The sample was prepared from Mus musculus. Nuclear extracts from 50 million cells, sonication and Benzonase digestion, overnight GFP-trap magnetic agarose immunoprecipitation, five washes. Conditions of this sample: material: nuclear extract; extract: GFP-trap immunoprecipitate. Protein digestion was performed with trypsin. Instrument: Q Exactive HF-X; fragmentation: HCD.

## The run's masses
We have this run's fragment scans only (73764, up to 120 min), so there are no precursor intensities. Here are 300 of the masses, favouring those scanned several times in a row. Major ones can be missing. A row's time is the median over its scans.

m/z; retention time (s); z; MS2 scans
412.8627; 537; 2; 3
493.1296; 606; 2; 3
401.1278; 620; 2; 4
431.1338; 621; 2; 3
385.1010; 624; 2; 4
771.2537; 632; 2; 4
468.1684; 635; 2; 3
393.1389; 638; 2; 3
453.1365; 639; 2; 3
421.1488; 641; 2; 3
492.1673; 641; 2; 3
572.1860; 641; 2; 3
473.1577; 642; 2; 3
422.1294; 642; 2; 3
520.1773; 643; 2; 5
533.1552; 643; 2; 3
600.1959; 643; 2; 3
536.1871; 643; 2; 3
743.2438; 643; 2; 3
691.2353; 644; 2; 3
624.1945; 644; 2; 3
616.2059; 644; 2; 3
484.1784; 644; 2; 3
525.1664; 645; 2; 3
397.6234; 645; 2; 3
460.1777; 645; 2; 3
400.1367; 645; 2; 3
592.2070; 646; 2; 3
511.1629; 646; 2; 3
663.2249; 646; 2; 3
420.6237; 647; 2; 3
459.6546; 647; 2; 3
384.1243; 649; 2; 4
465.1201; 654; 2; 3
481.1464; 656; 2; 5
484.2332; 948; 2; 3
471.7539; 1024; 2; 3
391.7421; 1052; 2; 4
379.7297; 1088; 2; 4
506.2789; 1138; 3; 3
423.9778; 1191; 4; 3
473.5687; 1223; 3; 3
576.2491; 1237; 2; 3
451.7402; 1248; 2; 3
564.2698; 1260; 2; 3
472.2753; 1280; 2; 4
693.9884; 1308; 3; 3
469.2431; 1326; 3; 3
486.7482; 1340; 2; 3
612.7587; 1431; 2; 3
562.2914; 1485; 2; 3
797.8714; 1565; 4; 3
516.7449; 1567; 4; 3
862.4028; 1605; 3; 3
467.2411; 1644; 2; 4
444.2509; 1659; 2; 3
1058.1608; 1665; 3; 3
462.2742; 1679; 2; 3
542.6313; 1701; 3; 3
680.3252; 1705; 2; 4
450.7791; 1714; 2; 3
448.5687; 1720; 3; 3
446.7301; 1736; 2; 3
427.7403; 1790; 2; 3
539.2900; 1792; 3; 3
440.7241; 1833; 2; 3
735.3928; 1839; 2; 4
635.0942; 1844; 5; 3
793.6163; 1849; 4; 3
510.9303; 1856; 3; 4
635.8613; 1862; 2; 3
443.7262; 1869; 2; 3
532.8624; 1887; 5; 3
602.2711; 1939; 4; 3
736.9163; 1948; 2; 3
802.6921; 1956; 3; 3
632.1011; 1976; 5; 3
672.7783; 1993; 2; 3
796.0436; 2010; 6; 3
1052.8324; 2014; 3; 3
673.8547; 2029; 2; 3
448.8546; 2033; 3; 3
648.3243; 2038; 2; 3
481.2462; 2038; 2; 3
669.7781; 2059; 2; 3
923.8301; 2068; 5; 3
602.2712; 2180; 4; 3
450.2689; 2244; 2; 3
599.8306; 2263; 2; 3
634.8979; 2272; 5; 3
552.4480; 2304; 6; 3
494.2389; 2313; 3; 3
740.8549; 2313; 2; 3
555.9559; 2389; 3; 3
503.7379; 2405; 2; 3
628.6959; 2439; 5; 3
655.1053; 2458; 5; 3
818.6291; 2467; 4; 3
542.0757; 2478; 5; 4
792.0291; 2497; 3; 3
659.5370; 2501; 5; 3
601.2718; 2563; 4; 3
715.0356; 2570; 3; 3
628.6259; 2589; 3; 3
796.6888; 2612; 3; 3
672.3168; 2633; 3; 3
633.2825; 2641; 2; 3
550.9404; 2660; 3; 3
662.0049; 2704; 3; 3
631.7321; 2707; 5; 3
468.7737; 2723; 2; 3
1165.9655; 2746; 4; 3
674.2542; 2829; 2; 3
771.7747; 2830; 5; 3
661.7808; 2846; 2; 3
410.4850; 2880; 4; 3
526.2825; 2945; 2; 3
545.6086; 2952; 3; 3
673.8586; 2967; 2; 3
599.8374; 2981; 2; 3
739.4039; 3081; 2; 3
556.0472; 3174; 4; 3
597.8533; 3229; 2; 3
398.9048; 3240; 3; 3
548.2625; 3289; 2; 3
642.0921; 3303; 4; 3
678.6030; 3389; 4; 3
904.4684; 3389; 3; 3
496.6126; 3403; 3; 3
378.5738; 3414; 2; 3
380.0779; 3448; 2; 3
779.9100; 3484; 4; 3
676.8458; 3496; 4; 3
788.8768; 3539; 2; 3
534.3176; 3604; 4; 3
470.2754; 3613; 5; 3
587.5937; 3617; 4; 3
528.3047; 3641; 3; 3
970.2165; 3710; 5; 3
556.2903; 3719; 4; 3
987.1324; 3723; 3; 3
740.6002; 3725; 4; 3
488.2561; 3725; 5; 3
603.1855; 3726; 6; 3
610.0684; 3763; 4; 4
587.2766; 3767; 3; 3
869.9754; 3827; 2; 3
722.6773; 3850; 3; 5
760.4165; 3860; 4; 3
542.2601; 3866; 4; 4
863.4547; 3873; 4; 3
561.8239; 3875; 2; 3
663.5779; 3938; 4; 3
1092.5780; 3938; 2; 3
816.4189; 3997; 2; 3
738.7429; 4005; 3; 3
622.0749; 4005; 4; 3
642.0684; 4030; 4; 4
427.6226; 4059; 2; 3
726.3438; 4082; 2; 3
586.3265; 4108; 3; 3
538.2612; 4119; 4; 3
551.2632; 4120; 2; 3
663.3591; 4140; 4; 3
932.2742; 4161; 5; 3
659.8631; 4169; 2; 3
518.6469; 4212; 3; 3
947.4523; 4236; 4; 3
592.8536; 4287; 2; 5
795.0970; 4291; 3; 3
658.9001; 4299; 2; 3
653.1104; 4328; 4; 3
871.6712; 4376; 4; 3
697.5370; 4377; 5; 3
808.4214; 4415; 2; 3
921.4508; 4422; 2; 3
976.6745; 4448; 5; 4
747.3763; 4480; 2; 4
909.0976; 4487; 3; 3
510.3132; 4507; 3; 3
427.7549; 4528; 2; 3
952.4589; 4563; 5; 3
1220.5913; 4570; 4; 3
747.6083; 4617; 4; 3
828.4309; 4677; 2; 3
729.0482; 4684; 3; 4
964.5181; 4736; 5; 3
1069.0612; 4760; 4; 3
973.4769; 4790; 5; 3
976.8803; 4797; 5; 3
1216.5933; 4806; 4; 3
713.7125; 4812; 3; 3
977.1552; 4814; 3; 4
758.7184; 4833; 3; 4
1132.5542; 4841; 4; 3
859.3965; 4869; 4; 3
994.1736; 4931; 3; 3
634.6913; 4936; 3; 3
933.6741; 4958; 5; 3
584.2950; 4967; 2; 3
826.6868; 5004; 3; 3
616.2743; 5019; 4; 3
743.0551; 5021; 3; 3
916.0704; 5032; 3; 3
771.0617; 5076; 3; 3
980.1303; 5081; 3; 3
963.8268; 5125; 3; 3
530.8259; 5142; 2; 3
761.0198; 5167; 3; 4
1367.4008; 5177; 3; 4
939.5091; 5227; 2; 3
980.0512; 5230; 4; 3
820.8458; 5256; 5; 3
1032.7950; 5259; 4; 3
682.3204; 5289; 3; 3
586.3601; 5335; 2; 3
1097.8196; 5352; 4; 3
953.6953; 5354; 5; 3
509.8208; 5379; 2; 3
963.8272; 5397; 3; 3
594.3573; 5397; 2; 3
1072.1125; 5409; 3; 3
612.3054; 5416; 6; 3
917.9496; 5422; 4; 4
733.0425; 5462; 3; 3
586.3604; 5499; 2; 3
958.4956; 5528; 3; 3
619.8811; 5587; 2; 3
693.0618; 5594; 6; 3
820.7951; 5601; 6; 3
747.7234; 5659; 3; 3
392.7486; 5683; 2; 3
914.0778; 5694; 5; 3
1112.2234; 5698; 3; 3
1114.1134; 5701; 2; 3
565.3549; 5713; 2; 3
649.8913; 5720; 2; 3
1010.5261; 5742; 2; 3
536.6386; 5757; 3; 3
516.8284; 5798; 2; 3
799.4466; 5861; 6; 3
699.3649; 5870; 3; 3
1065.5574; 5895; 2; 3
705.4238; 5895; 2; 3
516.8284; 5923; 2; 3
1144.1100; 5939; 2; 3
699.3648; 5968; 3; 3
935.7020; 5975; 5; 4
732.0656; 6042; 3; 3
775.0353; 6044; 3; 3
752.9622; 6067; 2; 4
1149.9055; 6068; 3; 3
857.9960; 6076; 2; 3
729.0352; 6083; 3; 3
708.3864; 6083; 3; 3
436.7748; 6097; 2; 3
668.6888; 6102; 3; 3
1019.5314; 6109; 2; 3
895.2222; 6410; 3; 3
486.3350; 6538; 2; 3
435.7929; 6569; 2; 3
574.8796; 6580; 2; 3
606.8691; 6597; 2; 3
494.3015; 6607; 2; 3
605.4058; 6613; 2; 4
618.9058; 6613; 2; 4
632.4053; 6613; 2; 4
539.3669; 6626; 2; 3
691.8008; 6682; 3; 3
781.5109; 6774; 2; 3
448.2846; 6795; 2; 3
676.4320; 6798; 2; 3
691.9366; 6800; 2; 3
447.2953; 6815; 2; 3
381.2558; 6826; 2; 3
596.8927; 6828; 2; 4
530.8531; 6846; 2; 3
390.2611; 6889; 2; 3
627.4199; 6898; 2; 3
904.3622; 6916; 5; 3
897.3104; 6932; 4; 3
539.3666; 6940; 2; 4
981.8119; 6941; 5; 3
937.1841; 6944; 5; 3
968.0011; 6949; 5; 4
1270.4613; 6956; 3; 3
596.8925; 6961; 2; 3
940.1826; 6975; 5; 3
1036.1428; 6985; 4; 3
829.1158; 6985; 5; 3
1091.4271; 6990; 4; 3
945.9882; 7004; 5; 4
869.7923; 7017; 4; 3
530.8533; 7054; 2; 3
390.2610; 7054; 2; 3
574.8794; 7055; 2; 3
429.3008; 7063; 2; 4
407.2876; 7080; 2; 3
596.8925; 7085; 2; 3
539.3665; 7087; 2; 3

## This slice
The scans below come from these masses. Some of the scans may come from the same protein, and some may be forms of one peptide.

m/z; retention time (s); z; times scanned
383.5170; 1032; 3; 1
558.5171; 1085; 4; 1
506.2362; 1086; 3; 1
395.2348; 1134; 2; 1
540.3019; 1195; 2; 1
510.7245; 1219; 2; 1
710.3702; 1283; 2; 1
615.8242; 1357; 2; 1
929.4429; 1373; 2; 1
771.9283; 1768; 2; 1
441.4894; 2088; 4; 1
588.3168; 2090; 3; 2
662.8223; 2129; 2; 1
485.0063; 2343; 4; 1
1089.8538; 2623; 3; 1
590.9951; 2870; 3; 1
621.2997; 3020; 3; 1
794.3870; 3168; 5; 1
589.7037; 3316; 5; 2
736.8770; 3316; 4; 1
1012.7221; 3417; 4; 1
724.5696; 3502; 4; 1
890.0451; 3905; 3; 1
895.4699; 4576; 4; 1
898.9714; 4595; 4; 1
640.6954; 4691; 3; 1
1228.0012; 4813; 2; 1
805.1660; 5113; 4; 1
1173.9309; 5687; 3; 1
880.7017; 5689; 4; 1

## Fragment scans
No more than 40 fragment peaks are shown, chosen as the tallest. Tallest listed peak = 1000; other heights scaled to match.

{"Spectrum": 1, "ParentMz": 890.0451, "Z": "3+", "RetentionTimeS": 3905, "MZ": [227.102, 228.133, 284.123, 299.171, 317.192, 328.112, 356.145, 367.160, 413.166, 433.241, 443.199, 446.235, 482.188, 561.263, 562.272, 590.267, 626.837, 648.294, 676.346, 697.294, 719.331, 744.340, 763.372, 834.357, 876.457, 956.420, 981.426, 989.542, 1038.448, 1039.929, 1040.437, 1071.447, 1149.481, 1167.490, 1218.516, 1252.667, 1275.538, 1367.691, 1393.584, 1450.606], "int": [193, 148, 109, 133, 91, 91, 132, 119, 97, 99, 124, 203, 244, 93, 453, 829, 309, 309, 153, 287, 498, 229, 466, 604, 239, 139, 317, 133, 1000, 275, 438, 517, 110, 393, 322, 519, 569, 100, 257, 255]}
Best match: GRDNFPGPDDFGPEEGFDASDEAAR
Chance of being right: 0.99
Labelled peaks: 317.19 y3, 446.24 y4, 561.26 y5, 648.29 y6, 719.33 y7, 834.36 y8, 981.43 y9, 1038.45 y10, 1167.49 y11, 1393.58 y13, 697.29 y13(2+), 1450.61 y14, 1039.93 y20(2+), 443.20 b4, 590.27 b5, 744.34 b7, 956.42 b9, 1071.45 b10, 1218.52 b11, 1275.54 b12, 1149.48 y11-H2O, 562.27 a5, 227.10 internal PE, 284.12 internal GPE, 328.11 internal PDD, 356.15 internal PEE, 367.16 internal PGPD, 413.17 internal GPEE, 482.19 internal PGPDD, 1040.44 y20(2+) 13C

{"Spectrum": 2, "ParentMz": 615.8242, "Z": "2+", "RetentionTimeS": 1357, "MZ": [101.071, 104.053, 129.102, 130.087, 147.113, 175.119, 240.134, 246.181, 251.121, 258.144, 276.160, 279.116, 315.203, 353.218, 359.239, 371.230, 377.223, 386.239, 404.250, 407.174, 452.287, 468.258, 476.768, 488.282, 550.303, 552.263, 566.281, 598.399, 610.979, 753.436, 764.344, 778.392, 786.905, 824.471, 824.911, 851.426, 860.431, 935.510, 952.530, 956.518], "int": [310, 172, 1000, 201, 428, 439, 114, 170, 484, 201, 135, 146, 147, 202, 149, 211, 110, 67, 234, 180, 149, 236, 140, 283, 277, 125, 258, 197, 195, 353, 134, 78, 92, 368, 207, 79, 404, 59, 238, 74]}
Best match: MFQAHKEAIR
Chance of being right: 0.99
Labelled peaks: 175.12 y1, 359.24 y3, 488.28 y4, 753.44 y6, 377.22 y6(2+), 824.47 y7, 952.53 y8, 476.77 y8(2+), 550.30 y9(2+), 279.12 b2, 407.17 b3, 935.51 y8-NH3, 468.26 y8-NH3(2+), 251.12 a2, 240.13 internal KE-H2O, 258.14 internal KE, 101.07 imm. Q, 104.05 imm. M

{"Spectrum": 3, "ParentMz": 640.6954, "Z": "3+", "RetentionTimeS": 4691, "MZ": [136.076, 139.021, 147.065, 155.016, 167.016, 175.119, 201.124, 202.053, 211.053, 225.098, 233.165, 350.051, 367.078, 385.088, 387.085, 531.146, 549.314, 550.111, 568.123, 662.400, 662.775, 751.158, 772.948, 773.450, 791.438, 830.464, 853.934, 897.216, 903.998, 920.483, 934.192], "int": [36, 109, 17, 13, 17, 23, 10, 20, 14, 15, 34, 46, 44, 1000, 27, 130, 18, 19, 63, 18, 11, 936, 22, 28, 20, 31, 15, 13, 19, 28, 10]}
Best match: LFDIRNLKEELQVFR
Chance of being right: 0.90
Labelled peaks: 175.12 y1, 549.31 y4, 662.40 y5, 791.44 y6, 920.48 y7, 772.95 y12(2+), 830.46 y13(2+), 904.00 y14(2+), 233.17 a2, 773.45 y12(2+) 13C

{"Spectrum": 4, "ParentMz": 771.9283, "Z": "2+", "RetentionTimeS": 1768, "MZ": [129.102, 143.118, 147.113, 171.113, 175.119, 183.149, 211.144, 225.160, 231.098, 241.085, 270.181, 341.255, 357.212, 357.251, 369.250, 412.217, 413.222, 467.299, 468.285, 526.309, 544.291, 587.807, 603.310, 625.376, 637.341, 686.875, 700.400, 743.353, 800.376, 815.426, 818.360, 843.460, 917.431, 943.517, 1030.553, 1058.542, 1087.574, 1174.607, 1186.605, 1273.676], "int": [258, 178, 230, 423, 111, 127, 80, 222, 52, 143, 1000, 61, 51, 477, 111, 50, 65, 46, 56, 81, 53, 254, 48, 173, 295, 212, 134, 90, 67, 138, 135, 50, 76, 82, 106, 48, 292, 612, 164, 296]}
Best match: GLVVSGSKDSQQPIK
Chance of being right: 0.99
Labelled peaks: 147.11 y1, 357.25 y3, 700.40 y6, 815.43 y7, 943.52 y8, 1030.55 y9, 1087.57 y10, 544.29 y10(2+), 1174.61 y11, 587.81 y11(2+), 1273.68 y12, 637.34 y12(2+), 686.88 y13(2+), 171.11 b2, 270.18 b3, 369.25 b4, 843.46 b9, 1058.54 b11, 1186.61 b12, 129.10 y1-H2O, 467.30 y4-H2O, 468.29 y4-NH3, 413.22 b9-H2O(2+), 143.12 a2, 341.26 a4, 183.15 internal PI-CO, 211.14 internal PI

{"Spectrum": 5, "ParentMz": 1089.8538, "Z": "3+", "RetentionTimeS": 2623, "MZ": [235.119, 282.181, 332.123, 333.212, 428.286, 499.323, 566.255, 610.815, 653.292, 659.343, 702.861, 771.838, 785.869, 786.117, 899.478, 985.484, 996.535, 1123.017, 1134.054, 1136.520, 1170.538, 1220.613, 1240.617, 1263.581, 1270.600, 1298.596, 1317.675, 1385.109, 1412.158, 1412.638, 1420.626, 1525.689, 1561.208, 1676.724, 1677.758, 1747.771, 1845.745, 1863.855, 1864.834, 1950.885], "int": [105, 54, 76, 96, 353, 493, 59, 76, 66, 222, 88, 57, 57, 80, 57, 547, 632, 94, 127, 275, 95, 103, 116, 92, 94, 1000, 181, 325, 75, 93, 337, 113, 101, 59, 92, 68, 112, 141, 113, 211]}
Best match: SDNEETLGRPAQPPNAGESPHSPGVEDAPIAK
Chance of being right: 0.90
Labelled peaks: 428.29 y4, 499.32 y5, 899.48 y9, 996.54 y10, 1220.61 y12, 610.82 y12(2+), 1317.68 y13, 659.34 y13(2+), 702.86 y14(2+), 985.48 y20(2+), 1170.54 b11, 1298.60 b12, 1677.76 b16, 1863.86 b18, 1950.89 b19, 1136.52 b22(2+), 1385.11 b27(2+), 1420.63 b28(2+), 1525.69 b30(2+), 1561.21 b31(2+), 1270.60 a12, 235.12 internal PH, 282.18 internal API, 566.26 internal PPNAGE

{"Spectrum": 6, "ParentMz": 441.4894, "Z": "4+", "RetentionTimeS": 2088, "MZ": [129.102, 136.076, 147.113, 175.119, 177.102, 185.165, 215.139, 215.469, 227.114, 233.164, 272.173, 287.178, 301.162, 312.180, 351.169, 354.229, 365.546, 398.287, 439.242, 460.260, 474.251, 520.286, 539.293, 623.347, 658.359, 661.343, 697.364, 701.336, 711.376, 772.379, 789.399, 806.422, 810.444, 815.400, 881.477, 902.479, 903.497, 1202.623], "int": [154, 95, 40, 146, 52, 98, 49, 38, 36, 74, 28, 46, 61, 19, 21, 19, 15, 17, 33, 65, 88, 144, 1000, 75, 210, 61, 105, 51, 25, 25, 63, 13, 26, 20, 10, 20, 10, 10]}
Best match: FGSRPEAVIQSRYPR
Chance of being right: 0.99
Labelled peaks: 175.12 y1, 272.17 y2, 806.42 y6, 460.26 y7(2+), 658.36 y11(2+), 439.24 y11(3+), 520.29 y13(3+), 539.29 y14(3+), 661.34 y5-NH3, 789.40 y6-NH3, 902.48 y7-NH3, 177.10 a2, 301.16 internal GSR, 136.08 imm. Y

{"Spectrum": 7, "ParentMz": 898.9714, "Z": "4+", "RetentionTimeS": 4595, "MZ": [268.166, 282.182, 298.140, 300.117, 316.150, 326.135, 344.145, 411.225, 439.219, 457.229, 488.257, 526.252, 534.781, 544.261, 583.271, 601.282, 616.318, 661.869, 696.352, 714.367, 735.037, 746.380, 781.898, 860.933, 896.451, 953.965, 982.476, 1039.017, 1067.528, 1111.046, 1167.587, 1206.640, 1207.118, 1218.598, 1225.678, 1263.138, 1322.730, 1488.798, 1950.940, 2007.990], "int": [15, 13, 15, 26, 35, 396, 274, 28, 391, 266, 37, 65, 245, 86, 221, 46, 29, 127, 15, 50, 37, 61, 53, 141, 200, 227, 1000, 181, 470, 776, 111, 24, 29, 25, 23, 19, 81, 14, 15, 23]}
Best match: APLLGDGPR(me)APFNQEGQSTGPPPLIPGLGQQGAQGR
Chance of being right: 0.20
Competing matches: APLLGDGPRAPFNQE(me)GQSTGPPPLIPGLGQQGAQGR (0.05); APLLGD(me)GPRAPFNQEGQSTGPPPLIPGLGQQGAQGR (0.05); none of these (0.70)
The doubt is over which residue is modified.
Labelled peaks, assuming the first: 488.26 y5, 616.32 y6, 534.78 y11(2+), 282.18 b3, 1950.94 b19, 2007.99 b20

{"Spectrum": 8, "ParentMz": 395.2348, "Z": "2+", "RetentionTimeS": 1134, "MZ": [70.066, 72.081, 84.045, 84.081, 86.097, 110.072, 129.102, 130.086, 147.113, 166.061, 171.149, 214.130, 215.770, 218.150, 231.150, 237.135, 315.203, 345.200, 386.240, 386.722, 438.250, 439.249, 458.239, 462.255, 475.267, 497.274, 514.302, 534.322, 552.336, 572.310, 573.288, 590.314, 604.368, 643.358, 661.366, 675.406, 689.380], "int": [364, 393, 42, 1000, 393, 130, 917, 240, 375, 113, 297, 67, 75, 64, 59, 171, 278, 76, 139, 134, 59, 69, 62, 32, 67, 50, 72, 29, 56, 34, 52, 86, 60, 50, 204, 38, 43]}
Best match: KFQAPAK
Chance of being right: 0.99
Labelled peaks: 147.11 y1, 218.15 y2, 315.20 y3, 386.24 y4, 514.30 y5, 661.37 y6, 475.27 b4, 643.36 b6, 129.10 y1-H2O, 130.09 y1-NH3, 497.27 y5-NH3, 458.24 b4-NH3, 386.72 parent-NH3(2+), 70.07 imm. P, 84.05 imm. Q-NH3, 84.08 imm. K-NH3

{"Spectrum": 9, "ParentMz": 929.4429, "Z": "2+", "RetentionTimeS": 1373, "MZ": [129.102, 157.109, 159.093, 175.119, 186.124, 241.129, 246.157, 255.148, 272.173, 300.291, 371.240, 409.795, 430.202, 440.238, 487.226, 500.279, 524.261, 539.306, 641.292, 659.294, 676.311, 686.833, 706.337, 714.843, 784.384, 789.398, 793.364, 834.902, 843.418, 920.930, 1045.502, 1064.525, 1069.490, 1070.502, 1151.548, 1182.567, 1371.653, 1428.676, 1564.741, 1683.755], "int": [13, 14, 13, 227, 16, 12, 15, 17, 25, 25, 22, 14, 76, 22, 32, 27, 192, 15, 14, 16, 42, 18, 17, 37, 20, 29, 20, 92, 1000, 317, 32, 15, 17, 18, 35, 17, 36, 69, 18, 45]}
Best match: GDTRGPPNHHLGPMSER
Chance of being right: 0.90
Labelled peaks: 175.12 y1, 676.31 y6, 789.40 y7, 1371.65 y12, 1428.68 y13, 714.84 y13(2+), 843.42 y15(2+), 430.20 b4, 487.23 b5, 1069.49 b10, 1182.57 b11, 1683.76 b16, 157.11 y1-H2O, 1045.50 y9-H2O, 706.34 y13-NH3(2+), 784.38 y14-NH3(2+), 834.90 y15-NH3(2+), 920.93 parent-NH3(2+), 1070.50 b10 13C

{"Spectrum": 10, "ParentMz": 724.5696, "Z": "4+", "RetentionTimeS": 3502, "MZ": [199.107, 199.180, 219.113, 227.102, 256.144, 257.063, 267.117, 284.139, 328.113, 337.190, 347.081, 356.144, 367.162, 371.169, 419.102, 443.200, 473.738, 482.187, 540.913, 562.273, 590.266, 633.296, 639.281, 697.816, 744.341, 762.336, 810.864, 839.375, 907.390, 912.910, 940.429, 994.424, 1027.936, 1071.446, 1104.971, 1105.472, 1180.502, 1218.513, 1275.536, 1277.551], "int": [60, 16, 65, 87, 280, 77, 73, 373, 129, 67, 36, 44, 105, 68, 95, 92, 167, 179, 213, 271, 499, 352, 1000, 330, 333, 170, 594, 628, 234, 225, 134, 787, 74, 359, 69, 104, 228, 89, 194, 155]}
Compared with scan 1, the neutral mass is about 227.14 Da heavier. The peaks in common include scan 1's b4, b5, b7, b10, b11 and b12. Shifted by that mass, divided by the ion's charge: scan 1's y13(2+) to 810.86 (y15(2+) here).
Best match: GRDNFPGPDDFGPEEGFDASDEAAR(me)GR
Chance of being right: 0.55
Competing matches: GRDNFPGPDDFGPEEGFDASDE(me)AARGR (0.20); GRDNFPGPDDFGPEEGFDASDEAARGR(me) (0.05); none of these (0.20)
The doubt is over which residue is modified.
Labelled peaks, assuming the first: 337.19 y6(2+), 473.74 y9(2+), 633.30 y12(2+), 697.82 y13(2+), 762.34 y14(2+), 810.86 y15(2+), 540.91 y15(3+), 839.38 y16(2+), 912.91 y17(2+), 1027.94 y19(2+), 1104.97 y21(2+), 443.20 b4, 590.27 b5, 744.34 b7, 1071.45 b10, 1218.51 b11, 1275.54 b12, 562.27 a5, 199.11 internal PE-CO, 227.10 internal PE, 328.11 internal PDD, 356.14 internal PEE, 367.16 internal PGPD, 482.19 internal PGPDD, 1105.47 y21(2+) 13C

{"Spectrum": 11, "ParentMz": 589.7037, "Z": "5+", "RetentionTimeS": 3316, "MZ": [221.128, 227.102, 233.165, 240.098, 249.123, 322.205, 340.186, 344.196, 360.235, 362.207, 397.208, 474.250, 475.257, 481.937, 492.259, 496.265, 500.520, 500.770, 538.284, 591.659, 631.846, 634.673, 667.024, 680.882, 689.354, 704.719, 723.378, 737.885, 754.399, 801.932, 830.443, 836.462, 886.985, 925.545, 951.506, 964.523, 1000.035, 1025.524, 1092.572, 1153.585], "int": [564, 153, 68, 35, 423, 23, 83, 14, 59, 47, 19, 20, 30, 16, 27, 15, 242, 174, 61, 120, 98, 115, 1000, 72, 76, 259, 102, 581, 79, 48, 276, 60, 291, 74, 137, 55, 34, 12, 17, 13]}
Best match: QLFYKRPDFAQQQAMQQLTFDGKR
Chance of being right: 0.90
Labelled peaks: 360.24 y3, 475.26 y4, 723.38 y6, 964.52 y8, 1092.57 y9, 836.46 b6, 474.25 y8-NH3(2+), 538.28 y9-NH3(2+), 689.35 b11-NH3(2+), 1153.59 b19-NH3(2+)

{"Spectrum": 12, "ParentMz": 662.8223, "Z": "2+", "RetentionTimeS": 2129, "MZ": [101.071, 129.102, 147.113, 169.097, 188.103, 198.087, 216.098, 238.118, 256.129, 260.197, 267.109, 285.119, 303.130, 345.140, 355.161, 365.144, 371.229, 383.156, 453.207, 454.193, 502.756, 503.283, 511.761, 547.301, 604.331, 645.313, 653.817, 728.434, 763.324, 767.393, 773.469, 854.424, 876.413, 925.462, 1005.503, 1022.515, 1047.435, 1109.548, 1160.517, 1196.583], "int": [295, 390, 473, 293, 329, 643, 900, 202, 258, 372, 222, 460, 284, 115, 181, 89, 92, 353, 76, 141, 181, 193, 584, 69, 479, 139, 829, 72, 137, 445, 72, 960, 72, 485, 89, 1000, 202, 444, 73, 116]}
Best match: QSSPASYTNELK
Chance of being right: 0.99
Labelled peaks: 147.11 y1, 260.20 y2, 503.28 y4, 604.33 y5, 767.39 y6, 854.42 y7, 925.46 y8, 1022.52 y9, 511.76 y9(2+), 1109.55 y10, 1196.58 y11, 216.10 b2, 303.13 b3, 129.10 y1-H2O, 371.23 y3-H2O, 502.76 y9-H2O(2+), 198.09 b2-H2O, 285.12 b3-H2O, 383.16 b4-NH3, 453.21 b5-H2O, 454.19 b5-NH3, 1047.44 b10-H2O, 1160.52 b11-H2O, 101.07 a1, 188.10 a2, 653.82 parent-H2O(2+), 169.10 internal PA, 238.12 internal SPA-H2O, 256.13 internal SPA, 345.14 internal TNE

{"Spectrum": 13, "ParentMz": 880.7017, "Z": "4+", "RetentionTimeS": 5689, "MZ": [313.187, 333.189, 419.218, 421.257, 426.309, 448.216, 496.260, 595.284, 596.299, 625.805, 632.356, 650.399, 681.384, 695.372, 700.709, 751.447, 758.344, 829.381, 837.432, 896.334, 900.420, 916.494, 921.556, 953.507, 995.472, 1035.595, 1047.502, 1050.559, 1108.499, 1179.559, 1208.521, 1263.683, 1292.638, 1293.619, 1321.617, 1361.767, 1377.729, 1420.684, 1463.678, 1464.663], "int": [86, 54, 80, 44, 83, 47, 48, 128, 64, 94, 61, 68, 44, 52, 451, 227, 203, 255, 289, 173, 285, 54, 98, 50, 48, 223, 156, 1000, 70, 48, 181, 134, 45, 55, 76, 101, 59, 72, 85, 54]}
Best match: AIQPDAGYYNDLVPPIGMLNNPMNAVTTKFVR
Chance of being right: 0.90
Labelled peaks: 421.26 y3, 650.40 y5, 751.45 y6, 921.56 y8, 1035.60 y9, 1263.68 y11, 632.36 y11(2+), 1377.73 y12, 953.51 y17(2+), 1050.56 y19(2+), 700.71 y19(3+), 313.19 b3, 596.30 b6, 1208.52 b11, 1321.62 b12, 1420.68 b13, 1293.62 a12, 496.26 internal PPIGM
Probably co-isolated: KILAPDMFTESDDMFAAYFDSAR, 3+, precursor 881.07. Ions: 333.19 y3, 426.31 b4, 448.22 y4, 595.28 y5, 758.34 y6, 829.38 y7, 900.42 y8, 916.49 b8, 1463.68 b13

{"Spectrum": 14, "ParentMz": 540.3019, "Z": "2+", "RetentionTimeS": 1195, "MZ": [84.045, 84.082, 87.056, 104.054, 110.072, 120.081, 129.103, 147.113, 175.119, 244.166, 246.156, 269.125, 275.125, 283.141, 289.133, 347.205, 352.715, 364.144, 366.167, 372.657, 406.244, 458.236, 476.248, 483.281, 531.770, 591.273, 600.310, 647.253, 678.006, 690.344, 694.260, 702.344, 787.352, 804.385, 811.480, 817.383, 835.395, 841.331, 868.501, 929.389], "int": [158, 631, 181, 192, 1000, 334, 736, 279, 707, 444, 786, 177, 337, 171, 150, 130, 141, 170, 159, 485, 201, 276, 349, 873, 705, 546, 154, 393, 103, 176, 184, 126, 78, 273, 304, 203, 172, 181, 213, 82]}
Best match: GGPGPSQRVPK
Chance of being right: 0.99
Labelled peaks: 147.11 y1, 244.17 y2, 811.48 y7, 406.24 y7(2+), 868.50 y8, 483.28 y9(2+), 269.13 b4, 129.10 y1-H2O, 87.06 a2, 84.05 imm. Q-NH3, 84.08 imm. K-NH3
Probably co-isolated: HHENEPANVDEATR, 3+, precursor 540.25. Ions: 175.12 y1, 275.13 b2, 347.21 y3, 476.25 y4, 591.27 y5, 647.25 b5, 690.34 y6, 804.39 y7, 929.39 b8

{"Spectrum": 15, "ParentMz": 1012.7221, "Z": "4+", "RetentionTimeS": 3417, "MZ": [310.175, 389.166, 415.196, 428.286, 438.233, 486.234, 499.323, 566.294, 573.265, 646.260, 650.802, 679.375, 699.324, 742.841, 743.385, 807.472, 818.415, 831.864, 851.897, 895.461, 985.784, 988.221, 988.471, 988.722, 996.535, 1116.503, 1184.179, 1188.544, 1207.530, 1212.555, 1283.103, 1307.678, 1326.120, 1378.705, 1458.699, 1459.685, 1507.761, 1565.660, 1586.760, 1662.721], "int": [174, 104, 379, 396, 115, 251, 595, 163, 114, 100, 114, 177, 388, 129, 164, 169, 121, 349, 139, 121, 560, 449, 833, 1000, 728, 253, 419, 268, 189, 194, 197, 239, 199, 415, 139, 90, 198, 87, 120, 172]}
Compared with scan 5, the neutral mass is about 780.32 Da heavier. Recurring here: scan 5's y4, y5 and y10.
Best match: DLWASKSDNEETLGRPAQPPNAGESPHS(ph)PGVEDAPIAK
Chance of being right: 0.90
Labelled peaks: 428.29 y4, 499.32 y5, 743.39 y7, 996.54 y10, 650.80 y12(2+), 699.32 y13(2+), 742.84 y14(2+), 1116.50 y32(3+), 415.20 b3, 486.23 b4, 573.27 b5, 851.90 b15(2+), 1326.12 b25(2+), 1207.53 b34(3+), 988.22 parent-H3PO4(4+), 988.47 parent-H3PO4(4+) 13C, 988.72 parent-H3PO4(4+) 13C2

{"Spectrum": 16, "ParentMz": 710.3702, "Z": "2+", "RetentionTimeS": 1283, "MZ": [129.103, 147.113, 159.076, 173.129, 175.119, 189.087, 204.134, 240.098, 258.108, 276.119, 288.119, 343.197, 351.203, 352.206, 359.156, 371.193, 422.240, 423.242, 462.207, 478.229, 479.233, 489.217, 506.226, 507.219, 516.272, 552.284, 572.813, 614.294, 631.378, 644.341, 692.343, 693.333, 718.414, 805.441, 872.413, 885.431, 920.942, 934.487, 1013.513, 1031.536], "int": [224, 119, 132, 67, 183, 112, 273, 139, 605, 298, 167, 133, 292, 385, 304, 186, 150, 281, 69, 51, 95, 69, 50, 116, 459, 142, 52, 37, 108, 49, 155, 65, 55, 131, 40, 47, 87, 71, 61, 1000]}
Best match: TSSLPESSPSKTAK
Chance of being right: 0.99
Labelled peaks: 147.11 y1, 631.38 y6, 718.41 y7, 805.44 y8, 934.49 y9, 1031.54 y10, 516.27 y10(2+), 572.81 y11(2+), 189.09 b2, 276.12 b3, 129.10 y1-H2O, 258.11 b3-H2O, 371.19 b4-H2O, 359.16 internal SSPS

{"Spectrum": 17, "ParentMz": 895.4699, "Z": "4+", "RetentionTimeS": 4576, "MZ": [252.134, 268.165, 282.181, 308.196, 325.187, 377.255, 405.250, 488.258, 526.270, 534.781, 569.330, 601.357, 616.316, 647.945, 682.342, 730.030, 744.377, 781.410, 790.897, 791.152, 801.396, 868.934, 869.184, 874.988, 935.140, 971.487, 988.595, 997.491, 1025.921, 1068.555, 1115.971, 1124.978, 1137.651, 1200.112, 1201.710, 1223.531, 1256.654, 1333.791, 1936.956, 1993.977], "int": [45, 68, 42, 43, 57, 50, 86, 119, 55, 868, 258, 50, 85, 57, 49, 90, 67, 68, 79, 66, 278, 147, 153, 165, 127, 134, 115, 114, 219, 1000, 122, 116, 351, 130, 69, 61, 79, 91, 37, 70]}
Best match: APLLGDGPRAPFNQEGQSTGPPPLIPGLGQQGAQGR
Chance of being right: 0.90
Labelled peaks: 488.26 y5, 616.32 y6, 744.38 y7, 801.40 y8, 1068.56 y11, 534.78 y11(2+), 282.18 b3, 1936.96 b19, 1993.98 b20, 997.49 b20(2+), 526.27 y11-NH3(2+), 377.26 b4-H2O, 252.13 internal GPP, 268.17 internal IPG, 308.20 internal PPL, 325.19 internal PGLG, 405.25 internal PPPL

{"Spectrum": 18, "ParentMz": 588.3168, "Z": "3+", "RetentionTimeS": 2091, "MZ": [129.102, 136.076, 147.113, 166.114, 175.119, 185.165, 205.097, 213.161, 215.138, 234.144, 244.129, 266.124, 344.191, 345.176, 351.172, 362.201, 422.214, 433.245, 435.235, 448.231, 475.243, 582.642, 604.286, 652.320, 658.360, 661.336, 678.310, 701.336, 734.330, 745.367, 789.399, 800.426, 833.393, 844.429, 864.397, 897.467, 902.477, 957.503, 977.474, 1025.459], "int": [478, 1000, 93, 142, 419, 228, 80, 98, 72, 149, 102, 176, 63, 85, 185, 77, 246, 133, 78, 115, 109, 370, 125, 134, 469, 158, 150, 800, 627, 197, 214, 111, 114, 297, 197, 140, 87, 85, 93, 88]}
Best match: FGSRPEAVIQSRYPR
Chance of being right: 0.99
Labelled peaks: 175.12 y1, 435.24 y3, 658.36 y11(2+), 205.10 b2, 448.23 b4, 745.37 b7, 844.43 b8, 957.50 b9, 661.34 y5-NH3, 789.40 y6-NH3, 902.48 y7-NH3, 582.64 parent-NH3(3+), 185.17 internal VI-CO, 213.16 internal VI, 136.08 imm. Y
Probably co-isolated: HQGVMVGMGQKDSYVGDEAQSK, 4+, precursor 588.52. Ions: 147.11 y1, 234.14 y2, 266.12 b2, 362.20 y3, 422.21 b4, 652.32 b6, 734.33 y7, 1025.46 b10

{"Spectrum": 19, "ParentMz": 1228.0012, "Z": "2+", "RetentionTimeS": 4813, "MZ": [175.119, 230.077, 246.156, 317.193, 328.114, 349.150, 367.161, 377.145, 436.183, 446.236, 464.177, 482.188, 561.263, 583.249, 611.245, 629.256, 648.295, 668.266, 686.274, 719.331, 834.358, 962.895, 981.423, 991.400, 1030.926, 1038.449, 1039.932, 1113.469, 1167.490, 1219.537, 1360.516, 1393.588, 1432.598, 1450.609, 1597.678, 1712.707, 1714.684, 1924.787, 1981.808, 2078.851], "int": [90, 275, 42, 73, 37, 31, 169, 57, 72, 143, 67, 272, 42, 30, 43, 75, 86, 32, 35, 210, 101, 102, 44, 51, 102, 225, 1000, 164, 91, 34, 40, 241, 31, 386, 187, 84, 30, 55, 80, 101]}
Against scan 1, this peptide measures about 213.13 Da lighter. Recurring here: that scan's y7, y8, y9, y10, y11, y13, y14 and y20(2+). Moved by the same mass: that scan's b4 to 230.08 (b2 here), b5 to 377.15 (b3 here).
Best match: DNFPGPDDFGPEEGFDASDEAAR
Chance of being right: 0.99
Labelled peaks: 175.12 y1, 246.16 y2, 317.19 y3, 446.24 y4, 561.26 y5, 648.30 y6, 719.33 y7, 834.36 y8, 981.42 y9, 1038.45 y10, 1167.49 y11, 1393.59 y13, 1450.61 y14, 1597.68 y15, 1712.71 y16, 1924.79 y18, 962.90 y18(2+), 1981.81 y19, 991.40 y19(2+), 2078.85 y20, 1039.93 y20(2+), 1113.47 y21(2+), 230.08 b2, 377.15 b3, 1432.60 y14-H2O, 1030.93 y20-H2O(2+), 611.25 b6-NH3, 349.15 a3, 328.11 internal PDD, 367.16 internal PGPD, 482.19 internal PGPDD, 629.26 internal PGPDDF

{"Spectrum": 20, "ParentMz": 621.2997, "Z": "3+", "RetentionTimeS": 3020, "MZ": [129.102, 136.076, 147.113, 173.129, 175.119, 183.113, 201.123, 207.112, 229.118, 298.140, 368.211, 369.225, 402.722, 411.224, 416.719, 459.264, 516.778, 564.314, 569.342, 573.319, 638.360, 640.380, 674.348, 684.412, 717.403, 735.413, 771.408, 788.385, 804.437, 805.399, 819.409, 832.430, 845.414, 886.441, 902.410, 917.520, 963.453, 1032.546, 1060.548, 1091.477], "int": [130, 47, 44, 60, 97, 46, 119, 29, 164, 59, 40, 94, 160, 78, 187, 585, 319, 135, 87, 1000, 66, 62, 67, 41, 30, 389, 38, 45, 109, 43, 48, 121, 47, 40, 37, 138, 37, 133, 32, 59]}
Best match: ERSSSLQGMDMASLPPR
Chance of being right: 0.90
Labelled peaks: 175.12 y1, 369.23 y3, 569.34 y5, 640.38 y6, 771.41 y7, 886.44 y8, 788.39 b7, 845.41 b8, 1091.48 b10

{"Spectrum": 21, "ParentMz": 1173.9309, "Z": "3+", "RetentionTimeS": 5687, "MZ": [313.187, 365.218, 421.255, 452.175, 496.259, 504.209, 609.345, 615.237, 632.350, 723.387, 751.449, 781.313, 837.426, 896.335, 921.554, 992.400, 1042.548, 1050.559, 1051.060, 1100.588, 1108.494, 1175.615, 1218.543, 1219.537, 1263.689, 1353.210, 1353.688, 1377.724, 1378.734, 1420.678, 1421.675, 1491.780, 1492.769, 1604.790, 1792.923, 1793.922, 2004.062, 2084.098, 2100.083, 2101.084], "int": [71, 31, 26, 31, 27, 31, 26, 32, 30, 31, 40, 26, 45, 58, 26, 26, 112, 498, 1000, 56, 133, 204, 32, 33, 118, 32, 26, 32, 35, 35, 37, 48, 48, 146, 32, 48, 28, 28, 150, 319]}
Same neutral mass as scan 13, in a different charge state and at about the same time. Shared peaks include that scan's b13, y3, y6, y8, y11, y11(2+), y12 and y19(2+).
Best match: AIQPDAGYYNDLVPPIGMLNNPMNAVTTKFVR
Chance of being right: 0.90
Labelled peaks: 421.26 y3, 751.45 y6, 921.55 y8, 1263.69 y11, 632.35 y11(2+), 1377.72 y12, 1491.78 y13, 1792.92 y16, 1050.56 y19(2+), 313.19 b3, 1420.68 b13, 365.22 internal PPIG, 496.26 internal PPIGM, 504.21 internal PDAGY, 609.35 internal PPIGML, 1051.06 y19(2+) 13C, 1378.73 y12 13C, 1421.68 b13 13C, 1793.92 y16 13C

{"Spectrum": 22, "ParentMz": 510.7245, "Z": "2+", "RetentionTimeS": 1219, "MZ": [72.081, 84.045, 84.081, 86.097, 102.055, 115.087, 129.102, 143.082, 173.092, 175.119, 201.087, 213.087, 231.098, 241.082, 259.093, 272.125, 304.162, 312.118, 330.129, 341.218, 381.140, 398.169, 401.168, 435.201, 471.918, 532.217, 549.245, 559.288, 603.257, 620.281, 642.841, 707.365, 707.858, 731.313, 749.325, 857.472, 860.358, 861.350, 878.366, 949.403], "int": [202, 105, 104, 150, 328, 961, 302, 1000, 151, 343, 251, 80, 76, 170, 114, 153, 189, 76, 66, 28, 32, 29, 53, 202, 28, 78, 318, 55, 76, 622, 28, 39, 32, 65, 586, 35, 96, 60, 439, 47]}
Best match: AAEEANMER
Chance of being right: 0.99
Labelled peaks: 175.12 y1, 304.16 y2, 435.20 y3, 549.25 y4, 620.28 y5, 749.33 y6, 878.37 y7, 949.40 y8, 143.08 b2, 272.13 b3, 401.17 b4, 532.22 y4-NH3, 603.26 y5-NH3, 731.31 y6-H2O, 860.36 y7-H2O, 115.09 a2, 173.09 internal AE-CO, 201.09 internal AE, 231.10 internal EE-CO, 241.08 internal EE-H2O, 259.09 internal EE, 312.12 internal AEE-H2O, 330.13 internal AEE, 84.05 imm. E-H2O, 102.06 imm. E

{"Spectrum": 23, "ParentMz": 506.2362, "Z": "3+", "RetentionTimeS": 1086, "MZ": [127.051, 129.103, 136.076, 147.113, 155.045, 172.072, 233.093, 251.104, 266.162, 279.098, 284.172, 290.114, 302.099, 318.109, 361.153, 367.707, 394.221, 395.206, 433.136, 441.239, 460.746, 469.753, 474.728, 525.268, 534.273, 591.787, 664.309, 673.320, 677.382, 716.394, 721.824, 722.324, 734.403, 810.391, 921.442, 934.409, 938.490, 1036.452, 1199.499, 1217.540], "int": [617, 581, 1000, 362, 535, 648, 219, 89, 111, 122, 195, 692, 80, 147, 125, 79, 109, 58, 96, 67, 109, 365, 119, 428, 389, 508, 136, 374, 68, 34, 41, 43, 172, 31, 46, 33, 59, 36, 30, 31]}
Best match: GNYDEGFGHKQHK
Chance of being right: 0.99
Labelled peaks: 147.11 y1, 284.17 y2, 677.38 y5, 734.40 y6, 367.71 y6(2+), 441.24 y7(2+), 938.49 y8, 469.75 y8(2+), 534.27 y9(2+), 591.79 y10(2+), 673.32 y11(2+), 172.07 b2, 129.10 y1-H2O, 266.16 y2-H2O, 394.22 y3-H2O, 395.21 y3-NH3, 525.27 y9-H2O(2+), 664.31 y11-H2O(2+), 721.82 y12-NH3(2+), 155.05 b2-NH3, 318.11 b3-NH3, 433.14 b4-NH3, 251.10 internal YD-CO, 279.10 internal YD, 302.10 internal DEG, 136.08 imm. Y, 722.32 y12-NH3(2+) 13C

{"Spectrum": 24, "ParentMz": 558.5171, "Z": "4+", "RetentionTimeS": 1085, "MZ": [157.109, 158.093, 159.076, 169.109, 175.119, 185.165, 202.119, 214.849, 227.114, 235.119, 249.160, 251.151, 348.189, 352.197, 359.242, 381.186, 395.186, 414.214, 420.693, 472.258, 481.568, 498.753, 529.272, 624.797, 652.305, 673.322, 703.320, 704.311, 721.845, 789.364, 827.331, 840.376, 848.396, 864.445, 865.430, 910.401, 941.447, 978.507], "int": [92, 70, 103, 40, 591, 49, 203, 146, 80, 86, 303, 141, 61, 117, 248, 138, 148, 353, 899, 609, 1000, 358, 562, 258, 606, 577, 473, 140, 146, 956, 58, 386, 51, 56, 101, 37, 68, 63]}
Best match: DAPRPDHPPHDGHSPASRER
Chance of being right: 0.90
Labelled peaks: 175.12 y1, 498.75 y9(2+), 624.80 y11(2+), 673.32 y12(2+), 721.85 y13(2+), 481.57 y13(3+), 652.31 b6, 789.36 b7, 395.19 b7(2+), 157.11 y1-H2O, 158.09 y1-NH3, 159.08 a2, 235.12 internal HP

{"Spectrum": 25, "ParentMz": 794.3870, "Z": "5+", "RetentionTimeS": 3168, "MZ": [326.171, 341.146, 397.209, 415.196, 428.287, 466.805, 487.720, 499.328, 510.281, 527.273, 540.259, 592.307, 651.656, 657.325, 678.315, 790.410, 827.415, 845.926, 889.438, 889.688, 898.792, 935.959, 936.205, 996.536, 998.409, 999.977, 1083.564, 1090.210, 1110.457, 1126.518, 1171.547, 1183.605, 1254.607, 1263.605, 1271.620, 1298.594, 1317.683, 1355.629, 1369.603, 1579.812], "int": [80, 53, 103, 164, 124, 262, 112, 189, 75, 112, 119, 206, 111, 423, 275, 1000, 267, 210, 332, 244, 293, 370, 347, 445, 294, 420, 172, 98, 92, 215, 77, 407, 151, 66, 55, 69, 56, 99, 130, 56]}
Against scan 15, the neutral mass is about 79.96 Da lighter. Shared peaks include scan 15's b3, y4, y5 and y10.
Best match: DLWASKSDNEETLGRPAQPPNAGESPHSPGVEDAPIAK
Chance of being right: 0.60
Competing matches: none of these (0.40)
Labelled peaks: 428.29 y4, 499.33 y5, 996.54 y10, 1083.56 y11, 1317.68 y13, 657.33 y20(3+), 415.20 b3, 935.96 b17(2+), 999.98 b18(2+), 397.21 internal DAPI

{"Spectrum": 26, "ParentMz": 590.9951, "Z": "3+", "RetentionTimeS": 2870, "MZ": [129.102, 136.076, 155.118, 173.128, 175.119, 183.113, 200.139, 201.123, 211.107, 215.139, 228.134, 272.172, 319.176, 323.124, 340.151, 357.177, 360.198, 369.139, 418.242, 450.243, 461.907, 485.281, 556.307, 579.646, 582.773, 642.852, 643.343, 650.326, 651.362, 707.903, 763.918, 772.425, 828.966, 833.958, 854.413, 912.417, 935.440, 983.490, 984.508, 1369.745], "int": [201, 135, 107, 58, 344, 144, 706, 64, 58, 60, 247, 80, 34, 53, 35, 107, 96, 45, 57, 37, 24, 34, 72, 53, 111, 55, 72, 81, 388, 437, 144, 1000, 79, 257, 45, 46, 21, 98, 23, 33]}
Best match: NLELPRLSETSIKDR
Chance of being right: 0.90
Labelled peaks: 175.12 y1, 418.24 y3, 651.36 y11(2+), 707.90 y12(2+), 772.43 y13(2+), 828.97 y14(2+), 228.13 b2, 357.18 b3, 642.85 y11-NH3(2+), 763.92 y13-NH3(2+), 211.11 b2-NH3, 340.15 b3-NH3, 200.14 a2, 173.13 internal LS-CO, 183.11 internal LS-H2O, 201.12 internal LS

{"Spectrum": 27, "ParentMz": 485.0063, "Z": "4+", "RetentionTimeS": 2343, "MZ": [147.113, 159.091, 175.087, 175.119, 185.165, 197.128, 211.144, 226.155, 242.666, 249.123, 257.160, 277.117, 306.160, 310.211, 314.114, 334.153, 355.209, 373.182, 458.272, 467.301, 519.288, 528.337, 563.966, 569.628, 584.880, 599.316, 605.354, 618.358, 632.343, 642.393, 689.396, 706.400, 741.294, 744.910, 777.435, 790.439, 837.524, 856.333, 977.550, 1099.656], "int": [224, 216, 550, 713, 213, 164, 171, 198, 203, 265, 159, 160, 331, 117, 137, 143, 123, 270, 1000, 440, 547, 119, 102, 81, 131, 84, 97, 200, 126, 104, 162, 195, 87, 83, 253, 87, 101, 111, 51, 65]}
Best match: FWDPKTGQSLATLHAHK
Chance of being right: 0.99
Labelled peaks: 147.11 y1, 355.21 y3, 605.35 y5, 706.40 y6, 777.44 y7, 977.55 y9, 632.34 y12(2+), 744.91 y14(2+), 334.15 b2, 306.16 a2, 599.32 internal PKTGQS, 159.09 imm. W
Probably co-isolated: VAGKPVLTAVSGVTR, 3+, precursor 485.63. Ions: 175.12 y1, 519.29 y5, 618.36 y6, 689.40 y7, 790.44 y8, 837.52 b9

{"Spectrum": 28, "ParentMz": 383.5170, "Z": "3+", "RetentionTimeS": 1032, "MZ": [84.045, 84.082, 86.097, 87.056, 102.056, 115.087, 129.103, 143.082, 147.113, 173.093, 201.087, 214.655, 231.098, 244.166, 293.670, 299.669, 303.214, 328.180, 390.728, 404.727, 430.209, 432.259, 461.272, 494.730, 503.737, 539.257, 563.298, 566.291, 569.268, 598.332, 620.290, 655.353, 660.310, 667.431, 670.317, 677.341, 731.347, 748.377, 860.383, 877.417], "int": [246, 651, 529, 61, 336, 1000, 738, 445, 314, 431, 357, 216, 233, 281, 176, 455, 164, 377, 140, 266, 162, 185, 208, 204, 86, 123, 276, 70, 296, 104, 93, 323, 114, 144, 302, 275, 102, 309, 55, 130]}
Compared with scan 22, this peptide measures about 128.09 Da heavier. Shared peaks include that scan's b2. Shifted by that mass: scan 22's y1 to 303.21 (y2 here), y2 to 432.26 (y3 here), y3 to 563.30 (y4 here), y4 to 677.34 (y5 here), y5 to 748.38 (y6 here).
Best match: AAEEANMERK
Chance of being right: 0.99
Labelled peaks: 147.11 y1, 303.21 y2, 432.26 y3, 563.30 y4, 677.34 y5, 748.38 y6, 877.42 y7, 503.74 y8(2+), 539.26 y9(2+), 143.08 b2, 129.10 y1-H2O, 660.31 y5-NH3, 731.35 y6-NH3, 430.21 y7-H2O(2+), 494.73 y8-H2O(2+), 115.09 a2, 84.05 imm. E-H2O, 84.08 imm. K-NH3, 87.06 imm. N, 102.06 imm. E

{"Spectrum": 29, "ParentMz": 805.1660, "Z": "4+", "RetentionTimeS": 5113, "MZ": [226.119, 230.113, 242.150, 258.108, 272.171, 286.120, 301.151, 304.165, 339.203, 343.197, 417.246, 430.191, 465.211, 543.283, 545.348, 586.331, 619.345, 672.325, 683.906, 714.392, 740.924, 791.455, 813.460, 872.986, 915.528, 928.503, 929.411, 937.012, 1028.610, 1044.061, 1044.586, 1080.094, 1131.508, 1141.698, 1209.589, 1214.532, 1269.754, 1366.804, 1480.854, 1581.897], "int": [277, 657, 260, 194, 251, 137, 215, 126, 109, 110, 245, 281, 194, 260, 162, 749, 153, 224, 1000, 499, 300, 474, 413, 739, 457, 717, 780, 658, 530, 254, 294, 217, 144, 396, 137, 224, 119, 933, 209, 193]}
Best match: TQAEIEQEMATLQYTNPQLLEQLKIER
Chance of being right: 0.99
Labelled peaks: 304.17 y2, 417.25 y3, 545.35 y4, 915.53 y7, 1028.61 y8, 1141.70 y9, 1269.75 y10, 1366.80 y11, 683.91 y11(2+), 1480.85 y12, 740.92 y12(2+), 1581.90 y13, 791.46 y13(2+), 872.99 y14(2+), 937.01 y15(2+), 1044.06 y17(2+), 230.11 b2, 301.15 b3, 430.19 b4, 543.28 b5, 672.33 b6, 929.41 b8, 1131.51 b10, 928.50 y15-NH3(2+), 1214.53 b11-H2O, 226.12 internal PQ, 242.15 internal LQ, 258.11 internal EQ, 339.20 internal PQL, 343.20 internal TLQ

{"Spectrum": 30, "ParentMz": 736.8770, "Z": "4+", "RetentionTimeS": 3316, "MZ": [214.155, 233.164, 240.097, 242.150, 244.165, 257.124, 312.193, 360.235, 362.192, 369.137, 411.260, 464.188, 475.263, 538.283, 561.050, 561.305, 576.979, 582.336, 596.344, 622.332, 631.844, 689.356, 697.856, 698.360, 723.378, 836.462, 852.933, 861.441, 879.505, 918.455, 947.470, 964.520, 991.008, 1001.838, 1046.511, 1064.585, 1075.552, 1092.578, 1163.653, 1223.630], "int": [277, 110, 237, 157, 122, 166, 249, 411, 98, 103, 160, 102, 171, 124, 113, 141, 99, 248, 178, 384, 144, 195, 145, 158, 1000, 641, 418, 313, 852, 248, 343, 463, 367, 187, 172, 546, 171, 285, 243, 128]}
The same neutral mass as scan 11, in a different charge state and at about the same time. Shared peaks include scan 11's y3, y4, y6, y8 and y9.
Best match: QLFYKRPDFAQQQAMQQLTFDGKR
Chance of being right: 0.90
Labelled peaks: 360.24 y3, 475.26 y4, 622.33 y5, 723.38 y6, 362.19 y6(2+), 964.52 y8, 1092.58 y9, 1223.63 y10, 242.15 b2, 697.86 b11(2+), 861.44 b14(2+), 1075.55 y9-NH3, 538.28 y9-NH3(2+), 689.36 b11-NH3(2+), 852.93 b14-NH3(2+), 918.46 b15-NH3(2+), 1046.51 b17-NH3(2+), 214.16 a2, 257.12 internal QQ, 698.36 b11(2+) 13C

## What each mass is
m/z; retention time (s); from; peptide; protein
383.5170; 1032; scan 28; AAEEANMERK; Lima1
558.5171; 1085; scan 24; DAPRPDHPPHDGHSPASRER; Wdr33
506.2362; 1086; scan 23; GNYDEGFGHKQHK; Lima1 (or a close relative)
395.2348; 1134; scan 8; KFQAPAK; Lima1
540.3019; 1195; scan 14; GGPGPSQRVPK; Wdr33
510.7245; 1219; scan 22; AAEEANMER; Lima1
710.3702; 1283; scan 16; TSSLPESSPSKTAK; Lima1
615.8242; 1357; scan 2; MFQAHKEAIR; Wdr33
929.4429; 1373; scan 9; GDTRGPPNHHLGPMSER; Wdr33
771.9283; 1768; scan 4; GLVVSGSKDSQQPIK; Wdr33
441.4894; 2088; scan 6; FGSRPEAVIQSRYPR; Lima1
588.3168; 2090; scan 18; FGSRPEAVIQSRYPR; Lima1
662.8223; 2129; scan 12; QSSPASYTNELK; Lima1
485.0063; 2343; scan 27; FWDPKTGQSLATLHAHK; Wdr33
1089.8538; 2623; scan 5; SDNEETLGRPAQPPNAGESPHSPGVEDAPIAK; Lima1
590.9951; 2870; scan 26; NLELPRLSETSIKDR; Lima1
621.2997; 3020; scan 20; ERSSSLQGMDMASLPPR; Wdr33
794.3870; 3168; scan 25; DLWASKSDNEETLGRPAQPPNAGESPHSPGVEDAPIAK (uncertain); Lima1, if the peptide is right
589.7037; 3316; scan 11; QLFYKRPDFAQQQAMQQLTFDGKR; Wdr33
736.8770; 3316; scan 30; QLFYKRPDFAQQQAMQQLTFDGKR; Wdr33
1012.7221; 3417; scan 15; DLWASKSDNEETLGRPAQPPNAGESPHS(ph)PGVEDAPIAK; Lima1
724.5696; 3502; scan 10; GRDNFPGPDDFGPEEGFDASDEAAR(me)GR (site uncertain); Wdr33
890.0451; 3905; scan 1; GRDNFPGPDDFGPEEGFDASDEAAR; Wdr33
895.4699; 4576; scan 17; APLLGDGPRAPFNQEGQSTGPPPLIPGLGQQGAQGR; Wdr33
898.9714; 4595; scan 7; APLLGDGPR(me)APFNQEGQSTGPPPLIPGLGQQGAQGR (only a guess); Wdr33, if the peptide is right
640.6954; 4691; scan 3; LFDIRNLKEELQVFR; Wdr33
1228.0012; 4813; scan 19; DNFPGPDDFGPEEGFDASDEAAR; Wdr33
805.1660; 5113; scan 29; TQAEIEQEMATLQYTNPQLLEQLKIER; Wdr33
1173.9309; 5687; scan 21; AIQPDAGYYNDLVPPIGMLNNPMNAVTTKFVR; Wdr33
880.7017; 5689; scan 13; AIQPDAGYYNDLVPPIGMLNNPMNAVTTKFVR; Wdr33

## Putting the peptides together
- Scans 1, 2, 3, 4, 9, 10, 11, 13, 14, 17, 19, 20, 21, 24, 27, 29 and 30: 15 peptides of pre-mRNA 3' end processing protein WDR33 (Wdr33, Q8K4P0). These scans cover residues 24-47, 81-112, 197-206, 257-288, 314-328, 537-563, 901-936, 951-967, 1113-1139, 1191-1225 and 1257-1267 of its 1330 residues. Scan 7 may belong here too.
- Scans 5, 6, 8, 12, 15, 16, 18, 22, 23, 26 and 28: 10 peptides of LIM domain and actin-binding protein 1 (Lima1, Q9ERG0). These scans cover residues 44-53, 130-144, 256-270, 281-292, 365-385 and 448-498 of its 753 residues. 1 of the peptides could also come from a close relative. Scan 25 may belong here too.